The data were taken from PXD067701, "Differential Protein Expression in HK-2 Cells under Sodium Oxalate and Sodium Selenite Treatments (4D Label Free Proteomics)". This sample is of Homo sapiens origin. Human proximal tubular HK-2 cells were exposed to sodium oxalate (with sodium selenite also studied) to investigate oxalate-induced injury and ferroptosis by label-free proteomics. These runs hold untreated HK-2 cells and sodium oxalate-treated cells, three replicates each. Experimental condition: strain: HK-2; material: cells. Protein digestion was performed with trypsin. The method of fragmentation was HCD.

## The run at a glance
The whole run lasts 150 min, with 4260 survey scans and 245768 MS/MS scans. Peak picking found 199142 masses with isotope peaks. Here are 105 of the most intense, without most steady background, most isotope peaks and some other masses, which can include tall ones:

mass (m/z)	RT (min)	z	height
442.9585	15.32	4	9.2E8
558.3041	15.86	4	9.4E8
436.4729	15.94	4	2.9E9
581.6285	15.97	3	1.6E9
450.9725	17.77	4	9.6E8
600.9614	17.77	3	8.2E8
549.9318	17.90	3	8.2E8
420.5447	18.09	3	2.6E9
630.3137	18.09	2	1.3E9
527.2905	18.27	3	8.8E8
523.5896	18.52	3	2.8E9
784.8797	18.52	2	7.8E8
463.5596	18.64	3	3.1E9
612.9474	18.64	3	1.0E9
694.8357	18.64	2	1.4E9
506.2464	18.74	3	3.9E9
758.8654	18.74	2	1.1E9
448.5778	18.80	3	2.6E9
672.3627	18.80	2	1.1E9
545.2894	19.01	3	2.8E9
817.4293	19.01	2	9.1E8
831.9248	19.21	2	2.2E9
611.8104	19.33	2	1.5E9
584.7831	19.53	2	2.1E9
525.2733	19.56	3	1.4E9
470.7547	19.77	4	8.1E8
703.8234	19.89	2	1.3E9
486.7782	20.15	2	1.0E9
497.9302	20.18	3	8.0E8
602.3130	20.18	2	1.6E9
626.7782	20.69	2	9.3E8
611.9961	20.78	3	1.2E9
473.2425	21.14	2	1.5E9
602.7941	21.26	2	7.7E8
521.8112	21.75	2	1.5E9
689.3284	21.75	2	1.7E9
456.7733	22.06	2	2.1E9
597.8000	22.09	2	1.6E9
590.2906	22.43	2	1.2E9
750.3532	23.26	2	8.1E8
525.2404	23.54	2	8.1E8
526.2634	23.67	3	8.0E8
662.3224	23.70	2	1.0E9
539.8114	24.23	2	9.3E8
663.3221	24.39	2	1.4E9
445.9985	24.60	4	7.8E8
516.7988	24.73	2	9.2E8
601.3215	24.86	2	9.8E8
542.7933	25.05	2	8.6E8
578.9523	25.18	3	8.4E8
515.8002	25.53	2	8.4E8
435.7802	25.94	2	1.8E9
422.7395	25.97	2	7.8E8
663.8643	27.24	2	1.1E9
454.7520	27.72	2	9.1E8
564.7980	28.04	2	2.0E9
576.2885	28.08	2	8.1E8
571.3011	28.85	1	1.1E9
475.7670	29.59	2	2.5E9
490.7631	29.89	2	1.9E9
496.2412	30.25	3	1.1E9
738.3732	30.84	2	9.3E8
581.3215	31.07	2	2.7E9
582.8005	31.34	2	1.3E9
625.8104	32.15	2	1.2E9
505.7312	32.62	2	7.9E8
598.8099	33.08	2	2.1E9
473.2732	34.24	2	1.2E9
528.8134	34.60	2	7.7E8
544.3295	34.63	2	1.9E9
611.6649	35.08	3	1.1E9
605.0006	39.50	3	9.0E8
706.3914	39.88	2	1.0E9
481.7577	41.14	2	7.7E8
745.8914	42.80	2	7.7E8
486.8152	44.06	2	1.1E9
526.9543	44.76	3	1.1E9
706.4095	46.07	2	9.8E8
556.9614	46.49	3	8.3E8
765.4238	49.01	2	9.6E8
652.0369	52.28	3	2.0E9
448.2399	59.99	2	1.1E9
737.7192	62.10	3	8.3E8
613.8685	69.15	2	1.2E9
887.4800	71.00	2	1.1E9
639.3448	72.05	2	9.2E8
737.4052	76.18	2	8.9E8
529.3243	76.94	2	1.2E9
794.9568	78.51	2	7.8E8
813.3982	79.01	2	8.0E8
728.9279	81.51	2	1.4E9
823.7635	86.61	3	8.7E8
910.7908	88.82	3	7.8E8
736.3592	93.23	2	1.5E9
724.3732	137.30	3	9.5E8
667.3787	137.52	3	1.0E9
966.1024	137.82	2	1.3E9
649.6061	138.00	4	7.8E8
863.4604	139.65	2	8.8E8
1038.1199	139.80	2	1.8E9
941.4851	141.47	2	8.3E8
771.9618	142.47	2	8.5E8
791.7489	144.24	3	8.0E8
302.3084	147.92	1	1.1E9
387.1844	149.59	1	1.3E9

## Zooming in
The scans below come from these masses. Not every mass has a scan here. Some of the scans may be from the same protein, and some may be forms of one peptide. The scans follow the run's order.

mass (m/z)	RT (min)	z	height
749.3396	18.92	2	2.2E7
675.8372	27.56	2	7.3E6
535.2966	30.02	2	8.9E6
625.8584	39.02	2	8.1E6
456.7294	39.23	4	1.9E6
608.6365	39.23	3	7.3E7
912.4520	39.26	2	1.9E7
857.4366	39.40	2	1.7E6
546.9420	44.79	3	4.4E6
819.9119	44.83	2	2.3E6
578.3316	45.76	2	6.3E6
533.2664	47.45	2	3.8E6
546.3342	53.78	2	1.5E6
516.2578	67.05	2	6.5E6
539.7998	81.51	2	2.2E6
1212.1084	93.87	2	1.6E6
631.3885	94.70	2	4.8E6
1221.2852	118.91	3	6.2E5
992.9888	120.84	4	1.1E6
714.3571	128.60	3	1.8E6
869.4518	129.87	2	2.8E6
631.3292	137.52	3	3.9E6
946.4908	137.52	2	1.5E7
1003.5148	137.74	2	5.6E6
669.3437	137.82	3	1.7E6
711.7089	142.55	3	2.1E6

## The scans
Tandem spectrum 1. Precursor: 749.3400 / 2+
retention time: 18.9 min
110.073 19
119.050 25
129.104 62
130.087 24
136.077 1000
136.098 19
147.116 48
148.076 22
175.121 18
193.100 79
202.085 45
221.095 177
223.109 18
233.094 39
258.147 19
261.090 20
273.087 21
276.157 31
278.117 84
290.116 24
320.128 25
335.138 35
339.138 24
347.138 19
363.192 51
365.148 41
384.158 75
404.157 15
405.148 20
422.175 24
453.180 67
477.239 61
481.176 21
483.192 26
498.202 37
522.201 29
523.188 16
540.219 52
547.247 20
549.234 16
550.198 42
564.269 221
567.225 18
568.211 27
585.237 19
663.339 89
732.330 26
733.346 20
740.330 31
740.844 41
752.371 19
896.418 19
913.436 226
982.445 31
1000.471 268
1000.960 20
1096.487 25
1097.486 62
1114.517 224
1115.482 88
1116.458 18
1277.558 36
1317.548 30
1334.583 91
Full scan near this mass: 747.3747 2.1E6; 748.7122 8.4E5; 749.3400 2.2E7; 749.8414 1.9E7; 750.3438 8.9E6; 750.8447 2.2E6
Suggested sequence: YGYNSYSVSNSEK, probability 99%
From: Cathepsin B (CTSB, P07858)
Peak assignments:
129.104 → y1-H2O
130.087 → y1-NH3
136.077 → imm(Y)
147.116 → y1
193.100 → a2
202.085 → int. NS
221.095 → b2
258.147 → y2-H2O
276.157 → y2
278.117 → int. YN
335.138 → int. GYN
347.138 → int. YNS-H2O
363.192 → y3
365.148 → int. YNS
384.158 → b3
422.175 → int. GYNS
477.239 → y4
481.176 → b4-NH3
498.202 → b4
547.247 → y5-NH3
564.269 → y5
567.225 → b5-H2O
568.211 → b5-NH3
585.237 → b5
663.339 → y6
733.346 → y7-NH3
740.330 → parent-H2O^2+
896.418 → y8-NH3
913.436 → y8
982.445 → y9-H2O
1000.471 → y9
1096.487 → y10-H2O
1097.486 → y10-NH3
1114.517 → y10
1334.583 → y12

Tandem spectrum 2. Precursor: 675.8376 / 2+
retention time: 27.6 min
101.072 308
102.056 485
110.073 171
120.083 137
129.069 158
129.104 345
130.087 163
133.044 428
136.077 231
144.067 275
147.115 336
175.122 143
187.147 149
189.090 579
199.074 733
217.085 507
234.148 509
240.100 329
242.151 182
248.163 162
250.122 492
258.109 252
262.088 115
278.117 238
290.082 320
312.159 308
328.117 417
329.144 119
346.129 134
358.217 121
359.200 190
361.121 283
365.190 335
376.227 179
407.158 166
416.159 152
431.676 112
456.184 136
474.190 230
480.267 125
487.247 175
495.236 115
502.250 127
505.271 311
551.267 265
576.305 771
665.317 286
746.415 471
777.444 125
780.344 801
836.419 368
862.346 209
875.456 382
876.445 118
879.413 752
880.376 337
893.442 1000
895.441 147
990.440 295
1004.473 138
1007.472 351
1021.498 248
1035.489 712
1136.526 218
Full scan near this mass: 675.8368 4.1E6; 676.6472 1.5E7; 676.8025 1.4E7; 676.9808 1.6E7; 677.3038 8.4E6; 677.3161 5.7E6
Suggested sequence: DTLQGPMQAAYR, probability 90%
From: Enhancer of mRNA-decapping protein 4 (EDC4, Q6P2E9)
Peak assignments:
101.072 → imm(Q)
136.077 → imm(Y)
175.122 → y1
189.090 → a2
199.074 → b2-H2O
217.085 → b2
312.159 → b3-H2O
480.267 → y4
836.419 → y7
893.442 → y8
1004.473 → y9-NH3
1021.498 → y9

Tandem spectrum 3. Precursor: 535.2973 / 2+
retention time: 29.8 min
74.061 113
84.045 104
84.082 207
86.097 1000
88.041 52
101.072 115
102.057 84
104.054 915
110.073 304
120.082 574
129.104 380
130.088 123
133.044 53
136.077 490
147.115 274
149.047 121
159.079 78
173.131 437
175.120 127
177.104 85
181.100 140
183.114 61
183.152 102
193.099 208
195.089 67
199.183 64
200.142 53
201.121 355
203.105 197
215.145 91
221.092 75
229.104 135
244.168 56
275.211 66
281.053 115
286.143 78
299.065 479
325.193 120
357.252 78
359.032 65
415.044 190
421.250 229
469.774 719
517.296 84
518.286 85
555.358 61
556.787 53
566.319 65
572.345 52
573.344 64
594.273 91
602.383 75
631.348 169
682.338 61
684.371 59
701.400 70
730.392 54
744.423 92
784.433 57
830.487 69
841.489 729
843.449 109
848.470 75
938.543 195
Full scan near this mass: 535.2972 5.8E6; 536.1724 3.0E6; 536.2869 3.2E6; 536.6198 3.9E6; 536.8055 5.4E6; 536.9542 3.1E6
Suggested sequence: MPPINLQEK, probability 99%
From: Enhancer of mRNA-decapping protein 4 (EDC4, Q6P2E9)
Peak assignments:
84.045 → imm(E-H2O)
84.082 → imm(K-NH3)
86.097 → imm(L/I)
101.072 → imm(Q)
102.057 → imm(E)
104.054 → imm(M)
129.104 → y1-H2O
130.088 → y1-NH3
147.115 → y1
229.104 → b2
325.193 → int. PIN
421.250 → y7^2+
469.774 → y8^2+
631.348 → y5
841.489 → y7
938.543 → y8

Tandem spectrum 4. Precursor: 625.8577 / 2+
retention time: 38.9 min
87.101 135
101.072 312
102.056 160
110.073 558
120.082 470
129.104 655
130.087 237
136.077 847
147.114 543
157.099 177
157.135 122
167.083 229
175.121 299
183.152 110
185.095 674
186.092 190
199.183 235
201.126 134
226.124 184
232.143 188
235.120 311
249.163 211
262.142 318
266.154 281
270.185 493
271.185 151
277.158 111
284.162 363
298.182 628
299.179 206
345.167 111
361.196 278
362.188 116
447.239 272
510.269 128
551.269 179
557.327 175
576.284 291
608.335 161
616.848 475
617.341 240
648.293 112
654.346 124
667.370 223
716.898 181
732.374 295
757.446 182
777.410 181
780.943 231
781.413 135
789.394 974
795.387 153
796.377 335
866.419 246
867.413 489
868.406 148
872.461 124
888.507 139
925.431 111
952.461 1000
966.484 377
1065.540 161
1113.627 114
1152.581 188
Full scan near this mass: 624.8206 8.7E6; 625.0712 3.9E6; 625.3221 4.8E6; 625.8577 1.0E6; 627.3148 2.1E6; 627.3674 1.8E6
Suggested sequence: HPQMIAVLVDK, probability 80%
From: Nuclear cap-binding protein subunit 1 (NCBP1, Q09161), if the peptide is right
Peak assignments:
101.072 → imm(Q)
110.073 → imm(H)
129.104 → y1-H2O
130.087 → y1-NH3
147.114 → y1
235.120 → b2
262.142 → y2
345.167 → b3-H2O
557.327 → y10^2+
616.848 → parent-H2O^2+
617.341 → parent-NH3^2+
777.410 → b7
888.507 → y8
1113.627 → y10

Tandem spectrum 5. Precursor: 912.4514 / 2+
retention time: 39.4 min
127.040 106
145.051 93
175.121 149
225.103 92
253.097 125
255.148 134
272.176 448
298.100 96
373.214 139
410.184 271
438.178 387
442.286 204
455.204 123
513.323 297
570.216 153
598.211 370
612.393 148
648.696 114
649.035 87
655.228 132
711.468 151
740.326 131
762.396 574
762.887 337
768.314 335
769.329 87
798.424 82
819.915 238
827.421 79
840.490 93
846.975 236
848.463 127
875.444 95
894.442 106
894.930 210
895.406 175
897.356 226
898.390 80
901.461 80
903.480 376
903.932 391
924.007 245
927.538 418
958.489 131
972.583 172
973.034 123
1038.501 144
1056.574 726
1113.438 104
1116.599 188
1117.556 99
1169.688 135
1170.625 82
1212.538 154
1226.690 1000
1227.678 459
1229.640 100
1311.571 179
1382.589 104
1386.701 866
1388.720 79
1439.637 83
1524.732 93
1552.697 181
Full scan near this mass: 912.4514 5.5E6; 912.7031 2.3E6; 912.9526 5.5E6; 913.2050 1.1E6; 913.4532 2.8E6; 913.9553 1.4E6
Suggested sequence: GQDHC(cam)GIESEVVAGIPR, probability 99%
From: Cathepsin B (CTSB, P07858)
Peak assignments:
175.121 → y1
225.103 → int. DH-CO
253.097 → int. DH
255.148 → y2-NH3
272.176 → y2
298.100 → int. HC(cam)
410.184 → a4
438.178 → b4
442.286 → y4
513.323 → y5
570.216 → a5
598.211 → b5
612.393 → y6
655.228 → b6
711.468 → y7
740.326 → a7
762.396 → y14^2+
768.314 → b7
819.915 → y15^2+
840.490 → y8
897.356 → b8
903.932 → parent-NH3^2+
927.538 → y9
1056.574 → y10
1113.438 → b10
1226.690 → y12
1311.571 → b12
1382.589 → b13
1386.701 → y13
1439.637 → b14
1524.732 → a15
1552.697 → b15

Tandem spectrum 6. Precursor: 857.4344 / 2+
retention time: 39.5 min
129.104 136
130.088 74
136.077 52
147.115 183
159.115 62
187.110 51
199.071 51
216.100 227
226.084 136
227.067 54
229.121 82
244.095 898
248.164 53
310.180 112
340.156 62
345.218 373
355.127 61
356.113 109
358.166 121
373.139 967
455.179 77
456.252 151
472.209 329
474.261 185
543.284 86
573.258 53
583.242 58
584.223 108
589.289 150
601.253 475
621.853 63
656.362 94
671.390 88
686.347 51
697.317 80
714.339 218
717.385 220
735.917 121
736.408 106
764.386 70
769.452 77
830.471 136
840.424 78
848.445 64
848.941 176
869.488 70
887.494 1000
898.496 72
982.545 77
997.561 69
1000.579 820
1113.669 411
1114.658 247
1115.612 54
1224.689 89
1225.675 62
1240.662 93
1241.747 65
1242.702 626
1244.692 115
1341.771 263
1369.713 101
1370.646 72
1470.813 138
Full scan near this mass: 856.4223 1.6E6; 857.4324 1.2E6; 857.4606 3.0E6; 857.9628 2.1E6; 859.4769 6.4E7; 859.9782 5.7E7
Suggested sequence: unassigned

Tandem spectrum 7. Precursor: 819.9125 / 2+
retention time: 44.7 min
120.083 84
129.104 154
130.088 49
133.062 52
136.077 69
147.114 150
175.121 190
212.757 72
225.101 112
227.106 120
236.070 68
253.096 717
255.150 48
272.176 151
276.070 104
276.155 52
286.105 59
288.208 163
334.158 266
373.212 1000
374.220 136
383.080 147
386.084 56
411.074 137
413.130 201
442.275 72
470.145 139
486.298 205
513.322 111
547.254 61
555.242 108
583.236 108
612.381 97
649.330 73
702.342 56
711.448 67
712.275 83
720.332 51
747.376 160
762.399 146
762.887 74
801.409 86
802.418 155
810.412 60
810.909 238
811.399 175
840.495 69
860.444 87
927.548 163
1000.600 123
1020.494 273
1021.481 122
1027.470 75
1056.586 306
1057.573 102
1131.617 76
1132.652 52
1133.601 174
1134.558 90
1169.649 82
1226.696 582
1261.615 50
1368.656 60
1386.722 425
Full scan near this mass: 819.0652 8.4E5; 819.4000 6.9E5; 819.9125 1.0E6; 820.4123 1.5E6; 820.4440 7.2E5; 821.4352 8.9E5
Relative to scan 5, this peptide measures about 185.08 Da lighter. Recurring here: that scan's y5, y6, y8, y9, y10, y12, y13 and y14^2+. Shifted by that mass: that scan's b4 to 253.096 (b2 here), b5 to 413.130 (b3 here), b6 to 470.145 (b4 here), b7 to 583.236 (b5 here), b8 to 712.275 (b6 here).
Suggested sequence: DHC(cam)GIESEVVAGIPR, probability 99%
From: Cathepsin B (CTSB, P07858)
Peak assignments:
175.121 → y1
225.101 → a2
253.096 → b2
255.150 → y2-NH3
272.176 → y2
413.130 → b3
442.275 → y4
470.145 → b4
513.322 → y5
555.242 → a5
583.236 → b5
612.381 → y6
711.448 → y7
712.275 → b6
762.399 → y14^2+
810.909 → parent-H2O^2+
811.399 → parent-NH3^2+
840.495 → y8
927.548 → y9
1056.586 → y10
1169.649 → y11
1226.696 → y12
1386.722 → y13

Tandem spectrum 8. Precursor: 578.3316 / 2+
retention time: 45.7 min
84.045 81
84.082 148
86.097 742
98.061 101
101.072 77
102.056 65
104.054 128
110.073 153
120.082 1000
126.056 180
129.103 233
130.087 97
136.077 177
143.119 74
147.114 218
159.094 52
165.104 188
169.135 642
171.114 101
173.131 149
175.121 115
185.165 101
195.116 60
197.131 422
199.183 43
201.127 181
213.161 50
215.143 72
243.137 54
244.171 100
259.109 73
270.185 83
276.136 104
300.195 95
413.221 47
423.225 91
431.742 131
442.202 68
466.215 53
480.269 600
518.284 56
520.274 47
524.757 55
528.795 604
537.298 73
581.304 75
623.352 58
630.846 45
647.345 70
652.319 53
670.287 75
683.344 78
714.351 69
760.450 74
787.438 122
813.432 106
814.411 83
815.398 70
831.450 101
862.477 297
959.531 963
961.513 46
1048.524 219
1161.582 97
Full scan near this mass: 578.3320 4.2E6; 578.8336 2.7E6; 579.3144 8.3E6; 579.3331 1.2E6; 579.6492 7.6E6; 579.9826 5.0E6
Suggested sequence: VPPPLDQYVK, probability 99%
From: Putative lipid scramblase CLPTM1 (CLPTM1, O96005)
Peak assignments:
84.045 → imm(Q-NH3)
84.082 → imm(K-NH3)
86.097 → imm(L/I)
101.072 → imm(Q)
129.103 → y1-H2O
130.087 → y1-NH3
136.077 → imm(Y)
147.114 → y1
169.135 → a2
195.116 → int. PP
197.131 → b2
423.225 → y7-NH3^2+
431.742 → y7^2+
480.269 → y8^2+
528.795 → y9^2+
714.351 → int. PPLDQY
862.477 → y7
959.531 → y8

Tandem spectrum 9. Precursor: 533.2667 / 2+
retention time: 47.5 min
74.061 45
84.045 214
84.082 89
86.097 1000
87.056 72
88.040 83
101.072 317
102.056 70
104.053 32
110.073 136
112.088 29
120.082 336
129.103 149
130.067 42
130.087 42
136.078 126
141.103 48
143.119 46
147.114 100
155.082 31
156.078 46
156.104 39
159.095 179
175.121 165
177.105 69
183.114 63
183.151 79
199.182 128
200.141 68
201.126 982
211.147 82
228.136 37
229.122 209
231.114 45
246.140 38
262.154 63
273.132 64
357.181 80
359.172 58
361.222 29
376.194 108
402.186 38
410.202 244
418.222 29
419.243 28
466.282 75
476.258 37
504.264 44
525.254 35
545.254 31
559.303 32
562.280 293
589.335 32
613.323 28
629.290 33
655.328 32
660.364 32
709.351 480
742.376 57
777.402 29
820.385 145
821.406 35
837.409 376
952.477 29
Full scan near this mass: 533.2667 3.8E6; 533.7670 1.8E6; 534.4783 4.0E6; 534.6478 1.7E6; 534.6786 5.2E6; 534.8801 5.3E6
Suggested sequence: DIQFWNSR, probability 99%
From: Putative lipid scramblase CLPTM1 (CLPTM1, O96005)
Peak assignments:
84.045 → imm(Q-NH3)
86.097 → imm(L/I)
87.056 → imm(N)
88.040 → a1
101.072 → imm(Q)
112.088 → imm(R-NH3)
120.082 → imm(F)
159.095 → imm(W)
175.121 → y1
201.126 → a2
229.122 → b2
262.154 → y2
273.132 → y4-NH3^2+
357.181 → b3
359.172 → y3-NH3
410.202 → y6-H2O^2+
545.254 → y4-NH3
562.280 → y4
709.351 → y5
820.385 → y6-NH3
837.409 → y6

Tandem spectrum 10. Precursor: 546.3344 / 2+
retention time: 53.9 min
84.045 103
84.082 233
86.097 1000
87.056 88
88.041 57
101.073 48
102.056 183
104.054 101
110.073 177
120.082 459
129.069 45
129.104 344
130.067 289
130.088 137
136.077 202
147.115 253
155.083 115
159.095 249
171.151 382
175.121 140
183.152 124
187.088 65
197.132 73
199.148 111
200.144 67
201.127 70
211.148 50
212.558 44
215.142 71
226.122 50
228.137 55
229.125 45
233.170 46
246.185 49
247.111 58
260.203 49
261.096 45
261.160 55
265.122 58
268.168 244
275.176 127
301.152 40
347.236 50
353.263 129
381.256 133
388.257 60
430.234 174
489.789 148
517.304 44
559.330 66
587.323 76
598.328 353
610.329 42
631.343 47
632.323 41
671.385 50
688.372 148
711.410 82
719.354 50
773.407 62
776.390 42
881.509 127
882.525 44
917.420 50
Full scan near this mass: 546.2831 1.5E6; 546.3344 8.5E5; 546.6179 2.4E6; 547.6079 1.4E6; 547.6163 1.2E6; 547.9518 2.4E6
Suggested sequence: LPGLLPAPADK, probability 99%
From: Enhancer of mRNA-decapping protein 4 (EDC4, Q6P2E9)
Peak assignments:
84.082 → imm(K-NH3)
86.097 → imm(L/I)
88.041 → imm(D)
129.104 → y1-H2O
130.088 → y1-NH3
147.115 → y1
183.152 → a2
211.148 → b2
268.168 → b3
381.256 → b4
430.234 → y4
489.789 → y10^2+
598.328 → y6
711.410 → y7
881.509 → y9

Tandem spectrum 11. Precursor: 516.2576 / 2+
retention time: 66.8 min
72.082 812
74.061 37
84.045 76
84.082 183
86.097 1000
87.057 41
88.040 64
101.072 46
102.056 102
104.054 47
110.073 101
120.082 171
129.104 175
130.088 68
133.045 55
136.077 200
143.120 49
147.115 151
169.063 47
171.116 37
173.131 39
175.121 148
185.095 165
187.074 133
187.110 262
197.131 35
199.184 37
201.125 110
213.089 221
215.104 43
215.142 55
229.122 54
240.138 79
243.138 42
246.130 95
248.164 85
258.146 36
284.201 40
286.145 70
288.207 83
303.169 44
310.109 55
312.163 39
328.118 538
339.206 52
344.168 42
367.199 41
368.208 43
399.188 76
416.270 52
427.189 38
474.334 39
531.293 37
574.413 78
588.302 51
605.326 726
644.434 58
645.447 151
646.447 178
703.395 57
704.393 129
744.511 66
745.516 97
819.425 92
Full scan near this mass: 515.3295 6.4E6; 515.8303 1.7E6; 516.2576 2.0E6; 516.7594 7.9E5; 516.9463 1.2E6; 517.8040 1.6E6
Suggested sequence: DPDVPFWR, probability 90%
From: Enhancer of mRNA-decapping protein 4 (EDC4, Q6P2E9)
Peak assignments:
72.082 → imm(V)
88.040 → a1
120.082 → imm(F)
175.121 → y1
185.095 → a2
187.110 → int. DV-CO
197.131 → int. VP
213.089 → b2
215.104 → int. DV
303.169 → y4^2+
310.109 → b3-H2O
328.118 → b3
427.189 → b4
588.302 → y4-NH3
605.326 → y4
704.393 → y5
819.425 → y6

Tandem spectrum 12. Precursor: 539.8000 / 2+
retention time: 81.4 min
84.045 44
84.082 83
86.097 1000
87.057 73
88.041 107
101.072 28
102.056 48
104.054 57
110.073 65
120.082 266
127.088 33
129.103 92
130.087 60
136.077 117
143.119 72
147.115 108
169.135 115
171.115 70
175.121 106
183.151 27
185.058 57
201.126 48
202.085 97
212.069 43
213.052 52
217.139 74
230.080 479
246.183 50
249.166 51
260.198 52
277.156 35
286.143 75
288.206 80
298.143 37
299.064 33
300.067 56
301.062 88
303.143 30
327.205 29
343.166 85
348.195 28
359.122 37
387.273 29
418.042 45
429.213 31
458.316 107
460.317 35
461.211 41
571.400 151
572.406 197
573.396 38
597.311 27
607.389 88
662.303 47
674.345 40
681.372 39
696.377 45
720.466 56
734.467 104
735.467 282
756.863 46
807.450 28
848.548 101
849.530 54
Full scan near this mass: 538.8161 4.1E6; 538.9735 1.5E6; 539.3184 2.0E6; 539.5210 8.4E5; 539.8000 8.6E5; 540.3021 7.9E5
Suggested sequence: NDEIFSILK, probability 99%
From: Nuclear cap-binding protein subunit 1 (NCBP1, Q09161)
Peak assignments:
84.045 → imm(E-H2O)
84.082 → imm(K-NH3)
86.097 → imm(L/I)
87.057 → a1
88.041 → imm(D)
102.056 → imm(E)
120.082 → imm(F)
129.103 → y1-H2O
130.087 → y1-NH3
147.115 → y1
201.126 → int. SI
202.085 → a2
212.069 → b2-H2O
213.052 → b2-NH3
230.080 → b2
260.198 → y2
348.195 → int. IFS
359.122 → b3
460.317 → y4
607.389 → y5
720.466 → y6
849.530 → y7

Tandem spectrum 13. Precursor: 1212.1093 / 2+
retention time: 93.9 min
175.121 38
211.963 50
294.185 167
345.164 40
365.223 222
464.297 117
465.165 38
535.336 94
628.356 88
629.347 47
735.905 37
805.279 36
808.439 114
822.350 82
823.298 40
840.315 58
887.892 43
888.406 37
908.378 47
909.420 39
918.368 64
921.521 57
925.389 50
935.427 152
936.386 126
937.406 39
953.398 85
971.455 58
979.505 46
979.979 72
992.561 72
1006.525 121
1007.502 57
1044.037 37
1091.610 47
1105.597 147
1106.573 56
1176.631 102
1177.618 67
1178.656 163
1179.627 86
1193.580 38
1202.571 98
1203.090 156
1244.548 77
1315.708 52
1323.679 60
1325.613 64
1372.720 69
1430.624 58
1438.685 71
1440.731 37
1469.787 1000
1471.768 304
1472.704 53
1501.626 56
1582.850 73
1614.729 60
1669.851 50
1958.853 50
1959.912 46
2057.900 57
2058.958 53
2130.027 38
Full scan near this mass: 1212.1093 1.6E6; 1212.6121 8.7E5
Suggested sequence: YGDESSNSLPGHSVALC(cam)LAVAFK selected as M+1, probability 99%
From: Nuclear cap-binding protein subunit 1 (NCBP1, Q09161)
Peak assignments:
294.185 → y2
365.223 → y3
465.165 → b4
808.439 → y7
840.315 → b8
887.892 → b17^2+
921.521 → y8
925.389 → a9
935.427 → b18-H2O^2+
953.398 → b9
971.455 → b19-NH3^2+
979.505 → y19^2+
992.561 → y9
1044.037 → y20^2+
1091.610 → y10
1178.656 → y11
1202.571 → parent-H2O^2+
1203.090 → parent-NH3^2+
1315.708 → y12
1372.720 → y13
1430.624 → b14
1469.787 → y14
1501.626 → b15
1582.850 → y15
1614.729 → b16
1958.853 → b19

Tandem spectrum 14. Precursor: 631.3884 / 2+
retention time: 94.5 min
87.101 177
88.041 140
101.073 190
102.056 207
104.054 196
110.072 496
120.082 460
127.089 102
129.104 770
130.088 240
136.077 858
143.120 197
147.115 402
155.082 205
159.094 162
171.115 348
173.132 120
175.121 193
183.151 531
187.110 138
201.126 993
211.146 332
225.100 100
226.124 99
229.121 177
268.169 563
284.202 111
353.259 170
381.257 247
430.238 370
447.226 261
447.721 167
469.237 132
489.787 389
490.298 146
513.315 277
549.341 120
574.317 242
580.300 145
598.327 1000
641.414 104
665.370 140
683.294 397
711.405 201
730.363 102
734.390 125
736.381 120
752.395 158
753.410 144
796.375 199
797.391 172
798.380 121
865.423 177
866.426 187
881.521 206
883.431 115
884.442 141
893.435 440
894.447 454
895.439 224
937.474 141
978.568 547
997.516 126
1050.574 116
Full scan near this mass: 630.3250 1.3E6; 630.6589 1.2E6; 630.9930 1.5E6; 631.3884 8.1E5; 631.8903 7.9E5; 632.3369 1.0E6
Relative to scan 10, the neutral mass is about 170.11 Da heavier. The peaks in common include scan 10's y1, y4, y6, y7, y9 and y10^2+. Moved by the same mass: scan 10's b2 to 381.257 (b4 here).
Suggested sequence: GLLPGLLPAPADK, probability 99%
From: Enhancer of mRNA-decapping protein 4 (EDC4, Q6P2E9)
Peak assignments:
88.041 → imm(D)
129.104 → y1-H2O
130.088 → y1-NH3
143.120 → a2
147.115 → y1
171.115 → b2
268.169 → int. LPG
284.202 → b3
353.259 → a4
381.257 → b4
430.238 → y4
489.787 → y10^2+
580.300 → y6-H2O
598.327 → y6
711.405 → y7
881.521 → y9
978.568 → y10
Likely interfering peptide: DISLVHSMIPLGSC(cam)TMK, 3+, precursor 630.32. Ions: b2 229.121, b6 665.370, y6 683.294, y7 796.375, y8 893.435

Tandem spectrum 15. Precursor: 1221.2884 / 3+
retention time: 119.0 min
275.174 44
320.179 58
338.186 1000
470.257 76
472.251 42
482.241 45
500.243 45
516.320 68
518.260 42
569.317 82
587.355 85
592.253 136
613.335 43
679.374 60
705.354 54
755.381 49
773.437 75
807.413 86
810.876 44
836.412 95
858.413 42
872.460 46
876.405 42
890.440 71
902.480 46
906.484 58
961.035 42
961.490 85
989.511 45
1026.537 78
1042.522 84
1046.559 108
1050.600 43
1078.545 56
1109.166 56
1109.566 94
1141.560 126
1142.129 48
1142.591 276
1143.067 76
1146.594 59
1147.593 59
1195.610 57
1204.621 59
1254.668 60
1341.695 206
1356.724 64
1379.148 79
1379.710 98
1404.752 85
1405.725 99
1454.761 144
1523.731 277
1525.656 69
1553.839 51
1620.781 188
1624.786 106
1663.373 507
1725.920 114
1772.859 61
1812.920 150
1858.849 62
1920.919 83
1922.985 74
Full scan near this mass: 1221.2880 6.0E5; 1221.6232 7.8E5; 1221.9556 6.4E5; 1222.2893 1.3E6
Suggested sequence: THVPMLQVWTADKPHPQEEYLDC(cam)LWAQIQK, probability 90%
From: Nuclear cap-binding protein subunit 1 (NCBP1, Q09161)
Peak assignments:
275.174 → y2
320.179 → b3-H2O
338.186 → b3
516.320 → y4
569.317 → int. PMLQV
587.355 → y5
679.374 → b6
773.437 → y6
807.413 → b7
906.484 → b8
1046.559 → y8
1379.710 → b12
1920.919 → y15

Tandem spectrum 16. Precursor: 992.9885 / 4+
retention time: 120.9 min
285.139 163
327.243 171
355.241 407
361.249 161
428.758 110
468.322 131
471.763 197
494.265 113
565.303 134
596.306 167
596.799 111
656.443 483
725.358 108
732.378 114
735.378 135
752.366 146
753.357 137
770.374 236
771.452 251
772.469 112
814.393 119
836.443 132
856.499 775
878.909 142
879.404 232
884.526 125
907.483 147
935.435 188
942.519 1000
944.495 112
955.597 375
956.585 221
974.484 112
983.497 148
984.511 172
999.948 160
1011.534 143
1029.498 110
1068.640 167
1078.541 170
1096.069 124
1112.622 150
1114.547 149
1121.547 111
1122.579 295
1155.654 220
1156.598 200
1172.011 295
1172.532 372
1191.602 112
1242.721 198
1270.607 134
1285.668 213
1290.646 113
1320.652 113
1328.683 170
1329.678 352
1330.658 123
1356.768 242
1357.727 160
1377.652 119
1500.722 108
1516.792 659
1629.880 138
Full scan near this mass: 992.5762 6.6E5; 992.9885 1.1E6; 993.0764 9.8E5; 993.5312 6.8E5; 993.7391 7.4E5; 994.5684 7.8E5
Suggested sequence: FHINWDNNMDRLEAIETQDPSLGC(cam)GLPLNC(cam)TPIK, probability 90%
From: Histone chaperone ASF1B (ASF1B, Q9NVP2)
Peak assignments:
285.139 → b2
471.763 → y8^2+
494.265 → b4-H2O
732.378 → y6
878.909 → b14^2+
879.404 → b14^2+ isotope
935.435 → b15^2+
942.519 → y8
1112.622 → y10
1329.678 → y12

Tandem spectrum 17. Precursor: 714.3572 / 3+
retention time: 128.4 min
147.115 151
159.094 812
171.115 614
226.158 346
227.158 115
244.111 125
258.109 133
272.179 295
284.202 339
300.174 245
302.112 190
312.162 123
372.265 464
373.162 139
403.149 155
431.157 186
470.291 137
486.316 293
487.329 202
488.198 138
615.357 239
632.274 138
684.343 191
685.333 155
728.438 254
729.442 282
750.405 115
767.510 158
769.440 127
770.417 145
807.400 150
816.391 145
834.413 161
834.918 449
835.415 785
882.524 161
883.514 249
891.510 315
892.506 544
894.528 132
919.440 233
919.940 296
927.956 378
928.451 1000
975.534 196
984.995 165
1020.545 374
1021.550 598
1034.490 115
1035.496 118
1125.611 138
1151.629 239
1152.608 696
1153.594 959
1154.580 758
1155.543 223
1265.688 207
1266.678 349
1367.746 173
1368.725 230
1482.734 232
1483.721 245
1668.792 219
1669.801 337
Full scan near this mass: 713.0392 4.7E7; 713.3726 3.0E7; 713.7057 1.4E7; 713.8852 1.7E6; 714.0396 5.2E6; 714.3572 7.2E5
Suggested sequence: VESRGEGGREELGSNSPPQR, probability 55%
From: Isoform 2 of Inactive dipeptidyl peptidase 10 (DPP10, Q8N608-2), if the peptide is right
Peak assignments:
685.333 → y12^2+
919.940 → b18^2+
928.451 → b9
1483.721 → y14
1669.801 → y16

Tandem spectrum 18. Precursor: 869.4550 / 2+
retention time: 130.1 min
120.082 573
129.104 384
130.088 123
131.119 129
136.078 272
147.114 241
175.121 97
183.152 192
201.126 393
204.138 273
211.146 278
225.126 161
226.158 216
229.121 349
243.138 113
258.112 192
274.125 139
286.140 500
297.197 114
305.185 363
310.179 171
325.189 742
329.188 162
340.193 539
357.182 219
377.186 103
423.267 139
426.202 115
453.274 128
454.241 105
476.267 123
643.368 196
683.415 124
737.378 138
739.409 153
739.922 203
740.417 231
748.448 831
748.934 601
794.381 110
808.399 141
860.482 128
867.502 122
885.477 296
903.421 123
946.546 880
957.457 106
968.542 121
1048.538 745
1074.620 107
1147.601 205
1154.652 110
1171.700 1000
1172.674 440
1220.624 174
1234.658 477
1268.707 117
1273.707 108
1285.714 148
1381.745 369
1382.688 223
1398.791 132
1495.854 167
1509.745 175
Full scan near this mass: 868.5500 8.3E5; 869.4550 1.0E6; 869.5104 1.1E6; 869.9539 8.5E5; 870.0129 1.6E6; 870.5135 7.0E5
Suggested sequence: VEGAFSVYSDFLLYK, probability 99%
From: Cathepsin B (CTSB, P07858)
Peak assignments:
120.082 → imm(F)
129.104 → y1-H2O
130.088 → y1-NH3
136.078 → imm(Y)
147.114 → y1
201.126 → a2
229.121 → b2
258.112 → int. EGA
286.140 → b3
310.179 → y2
357.182 → b4
423.267 → y3
683.415 → y5
885.477 → y7
1048.538 → y8
1147.601 → y9
1234.658 → y10
1509.745 → y13

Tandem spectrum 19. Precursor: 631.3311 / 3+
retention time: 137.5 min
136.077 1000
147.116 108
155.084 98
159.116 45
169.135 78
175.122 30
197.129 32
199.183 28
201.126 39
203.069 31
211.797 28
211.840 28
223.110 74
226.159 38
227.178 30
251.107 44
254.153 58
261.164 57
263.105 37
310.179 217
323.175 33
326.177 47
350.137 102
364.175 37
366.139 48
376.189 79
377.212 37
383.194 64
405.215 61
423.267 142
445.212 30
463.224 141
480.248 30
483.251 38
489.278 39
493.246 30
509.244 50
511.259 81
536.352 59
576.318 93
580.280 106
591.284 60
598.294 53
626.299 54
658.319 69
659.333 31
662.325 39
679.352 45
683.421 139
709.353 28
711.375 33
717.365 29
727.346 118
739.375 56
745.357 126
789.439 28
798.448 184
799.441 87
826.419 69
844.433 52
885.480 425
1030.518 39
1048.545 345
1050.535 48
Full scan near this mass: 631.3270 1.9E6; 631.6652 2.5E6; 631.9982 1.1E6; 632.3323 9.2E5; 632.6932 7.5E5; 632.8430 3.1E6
Compared with scan 18, the neutral mass is about 154.08 Da heavier. Recurring here: that scan's y1, y2, y3, y5, y7 and y8. Shifted by that mass: that scan's b2 to 383.194 (b4 here), b4 to 511.259 (b6 here).
Suggested sequence: GPVEGAFSVYSDFLLYK, probability 99%
From: Cathepsin B (CTSB, P07858)
Peak assignments:
136.077 → imm(Y)
147.116 → y1
155.084 → b2
169.135 → int. PV-CO
197.129 → int. PV
199.183 → int. LL-CO
203.069 → int. SD
223.110 → int. YS-CO
226.159 → a3
227.178 → int. LL
251.107 → int. YS
254.153 → b3
261.164 → int. FL
263.105 → int. DF
310.179 → y2
326.177 → int. PVE
350.137 → int. SDF
376.189 → int. DFL
383.194 → b4
405.215 → int. AFSV
423.267 → y3
463.224 → int. SDFL
489.278 → int. DFLL
493.246 → b6-H2O
511.259 → b6
536.352 → y4
658.319 → b7
683.421 → y5
717.365 → a8
727.346 → b8-H2O
745.357 → b8
798.448 → y6
826.419 → b9-H2O
844.433 → b9
885.480 → y7
1048.545 → y8

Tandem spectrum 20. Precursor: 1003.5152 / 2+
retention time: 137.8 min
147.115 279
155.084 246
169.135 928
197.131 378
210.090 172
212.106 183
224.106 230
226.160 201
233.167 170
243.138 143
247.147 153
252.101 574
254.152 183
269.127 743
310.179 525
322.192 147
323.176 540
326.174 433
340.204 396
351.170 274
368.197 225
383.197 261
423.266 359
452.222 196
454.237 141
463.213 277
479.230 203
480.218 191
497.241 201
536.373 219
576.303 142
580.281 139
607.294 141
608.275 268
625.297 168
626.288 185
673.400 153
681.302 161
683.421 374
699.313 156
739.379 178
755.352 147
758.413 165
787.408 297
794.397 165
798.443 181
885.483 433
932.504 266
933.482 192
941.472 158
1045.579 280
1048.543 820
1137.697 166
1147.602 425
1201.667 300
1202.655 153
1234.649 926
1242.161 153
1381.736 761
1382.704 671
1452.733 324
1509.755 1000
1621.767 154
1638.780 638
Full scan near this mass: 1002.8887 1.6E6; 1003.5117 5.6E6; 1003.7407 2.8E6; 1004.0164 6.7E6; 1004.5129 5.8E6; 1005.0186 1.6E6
Against scan 19, this peptide measures about 114.04 Da heavier. Recurring here: scan 19's y1, y2, y3, y5, y6, y7 and y8. Moved by the same mass: that scan's b2 to 269.127 (b3 here), b3 to 368.197 (b4 here), b4 to 497.241 (b5 here), b6 to 625.297 (b7 here).
Suggested sequence: NGPVEGAFSVYSDFLLYK, probability 99%
From: Cathepsin B (CTSB, P07858)
Peak assignments:
147.115 → y1
155.084 → int. GP
169.135 → int. PV-CO
197.131 → int. PV
252.101 → b3-NH3
254.152 → int. GPV
269.127 → b3
310.179 → y2
326.174 → int. PVE
340.204 → a4
351.170 → b4-NH3
368.197 → b4
383.197 → int. GPVE
423.266 → y3
454.237 → int. PVEGA
479.230 → b5-H2O
480.218 → b5-NH3
497.241 → b5
607.294 → b7-H2O
608.275 → b7-NH3
625.297 → b7
683.421 → y5
755.352 → b8-NH3
798.443 → y6
885.483 → y7
1048.543 → y8
1147.602 → y9
1234.649 → y10
1381.736 → y11
1452.733 → y12
1509.755 → y13
1621.767 → y14-NH3

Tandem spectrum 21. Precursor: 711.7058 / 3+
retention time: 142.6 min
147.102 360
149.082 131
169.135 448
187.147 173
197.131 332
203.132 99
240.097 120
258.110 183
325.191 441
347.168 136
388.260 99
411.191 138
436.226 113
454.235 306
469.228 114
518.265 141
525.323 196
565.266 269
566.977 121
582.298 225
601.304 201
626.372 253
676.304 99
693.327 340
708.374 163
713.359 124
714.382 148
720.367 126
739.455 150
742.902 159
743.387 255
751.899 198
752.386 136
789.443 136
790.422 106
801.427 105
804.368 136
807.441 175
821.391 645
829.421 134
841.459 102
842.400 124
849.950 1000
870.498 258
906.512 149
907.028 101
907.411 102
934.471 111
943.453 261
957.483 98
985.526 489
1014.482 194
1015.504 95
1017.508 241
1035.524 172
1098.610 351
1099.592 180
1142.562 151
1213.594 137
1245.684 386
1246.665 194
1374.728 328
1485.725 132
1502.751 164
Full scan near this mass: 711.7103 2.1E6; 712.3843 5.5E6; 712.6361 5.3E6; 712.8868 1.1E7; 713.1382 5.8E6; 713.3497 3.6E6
Suggested sequence: QPGSLPQVLAQATEMLYMR, probability 90%
From: Nuclear cap-binding protein subunit 1 (NCBP1, Q09161)
Peak assignments:
469.228 → y3
582.298 → y4
708.374 → b7
713.359 → y5
789.443 → b8-H2O
790.422 → b8-NH3
807.441 → b8
842.400 → y6
943.453 → y7
1014.482 → y8
1142.562 → y9
1213.594 → y10

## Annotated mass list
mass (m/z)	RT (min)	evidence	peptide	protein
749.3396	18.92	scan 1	YGYNSYSVSNSEK	CTSB
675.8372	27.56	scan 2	DTLQGPMQAAYR	EDC4
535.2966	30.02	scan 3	MPPINLQEK	EDC4
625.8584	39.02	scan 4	HPQMIAVLVDK (uncertain)	NCBP1, if the peptide is right
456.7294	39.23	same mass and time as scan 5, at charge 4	GQDHC(cam)GIESEVVAGIPR	CTSB
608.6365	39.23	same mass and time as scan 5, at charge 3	GQDHC(cam)GIESEVVAGIPR	CTSB
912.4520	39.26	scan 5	GQDHC(cam)GIESEVVAGIPR	CTSB
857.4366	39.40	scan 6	unknown	-
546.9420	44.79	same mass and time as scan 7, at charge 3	DHC(cam)GIESEVVAGIPR	CTSB
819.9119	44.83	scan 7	DHC(cam)GIESEVVAGIPR	CTSB
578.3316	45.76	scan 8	VPPPLDQYVK	CLPTM1
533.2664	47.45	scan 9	DIQFWNSR	CLPTM1
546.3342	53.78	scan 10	LPGLLPAPADK	EDC4
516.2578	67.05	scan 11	DPDVPFWR	EDC4
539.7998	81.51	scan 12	NDEIFSILK	NCBP1
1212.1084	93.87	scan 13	YGDESSNSLPGHSVALC(cam)LAVAFK selected as M+1	NCBP1
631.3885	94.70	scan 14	GLLPGLLPAPADK	EDC4
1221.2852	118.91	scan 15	THVPMLQVWTADKPHPQEEYLDC(cam)LWAQIQK	NCBP1
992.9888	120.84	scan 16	FHINWDNNMDRLEAIETQDPSLGC(cam)GLPLNC(cam)TPIK	ASF1B
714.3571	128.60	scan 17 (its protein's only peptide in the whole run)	VESRGEGGREELGSNSPPQR (uncertain)	DPP10, if the peptide is right (rests on one peptide)
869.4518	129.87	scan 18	VEGAFSVYSDFLLYK	CTSB
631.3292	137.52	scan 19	GPVEGAFSVYSDFLLYK	CTSB
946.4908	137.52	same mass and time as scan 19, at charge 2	GPVEGAFSVYSDFLLYK	CTSB
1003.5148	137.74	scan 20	NGPVEGAFSVYSDFLLYK	CTSB
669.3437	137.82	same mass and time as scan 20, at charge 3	NGPVEGAFSVYSDFLLYK	CTSB
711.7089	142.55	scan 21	QPGSLPQVLAQATEMLYMR	NCBP1

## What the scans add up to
- Scans 1, 5, 7, 18, 19 and 20: 6 peptides of Cathepsin B (CTSB, P07858). These scans cover residues 225-237, 246-263 and 315-331 of its 339 residues.
- Scans 2, 3, 10, 11 and 14: 5 peptides of Enhancer of mRNA-decapping protein 4 (EDC4, Q6P2E9). These scans cover residues 69-77, 361-368, 679-691 and 1104-1115 of its 1401 residues.
- Scans 8 and 9: 2 peptides of Putative lipid scramblase CLPTM1 (CLPTM1, O96005). These scans cover residues 258-267 and 378-385 of its 669 residues.
- Scans 12, 13, 15 and 21: 4 peptides of Nuclear cap-binding protein subunit 1 (NCBP1, Q09161). These scans cover residues 209-238, 383-401, 487-509 and 514-522 of its 790 residues. Scan 4 may belong here too.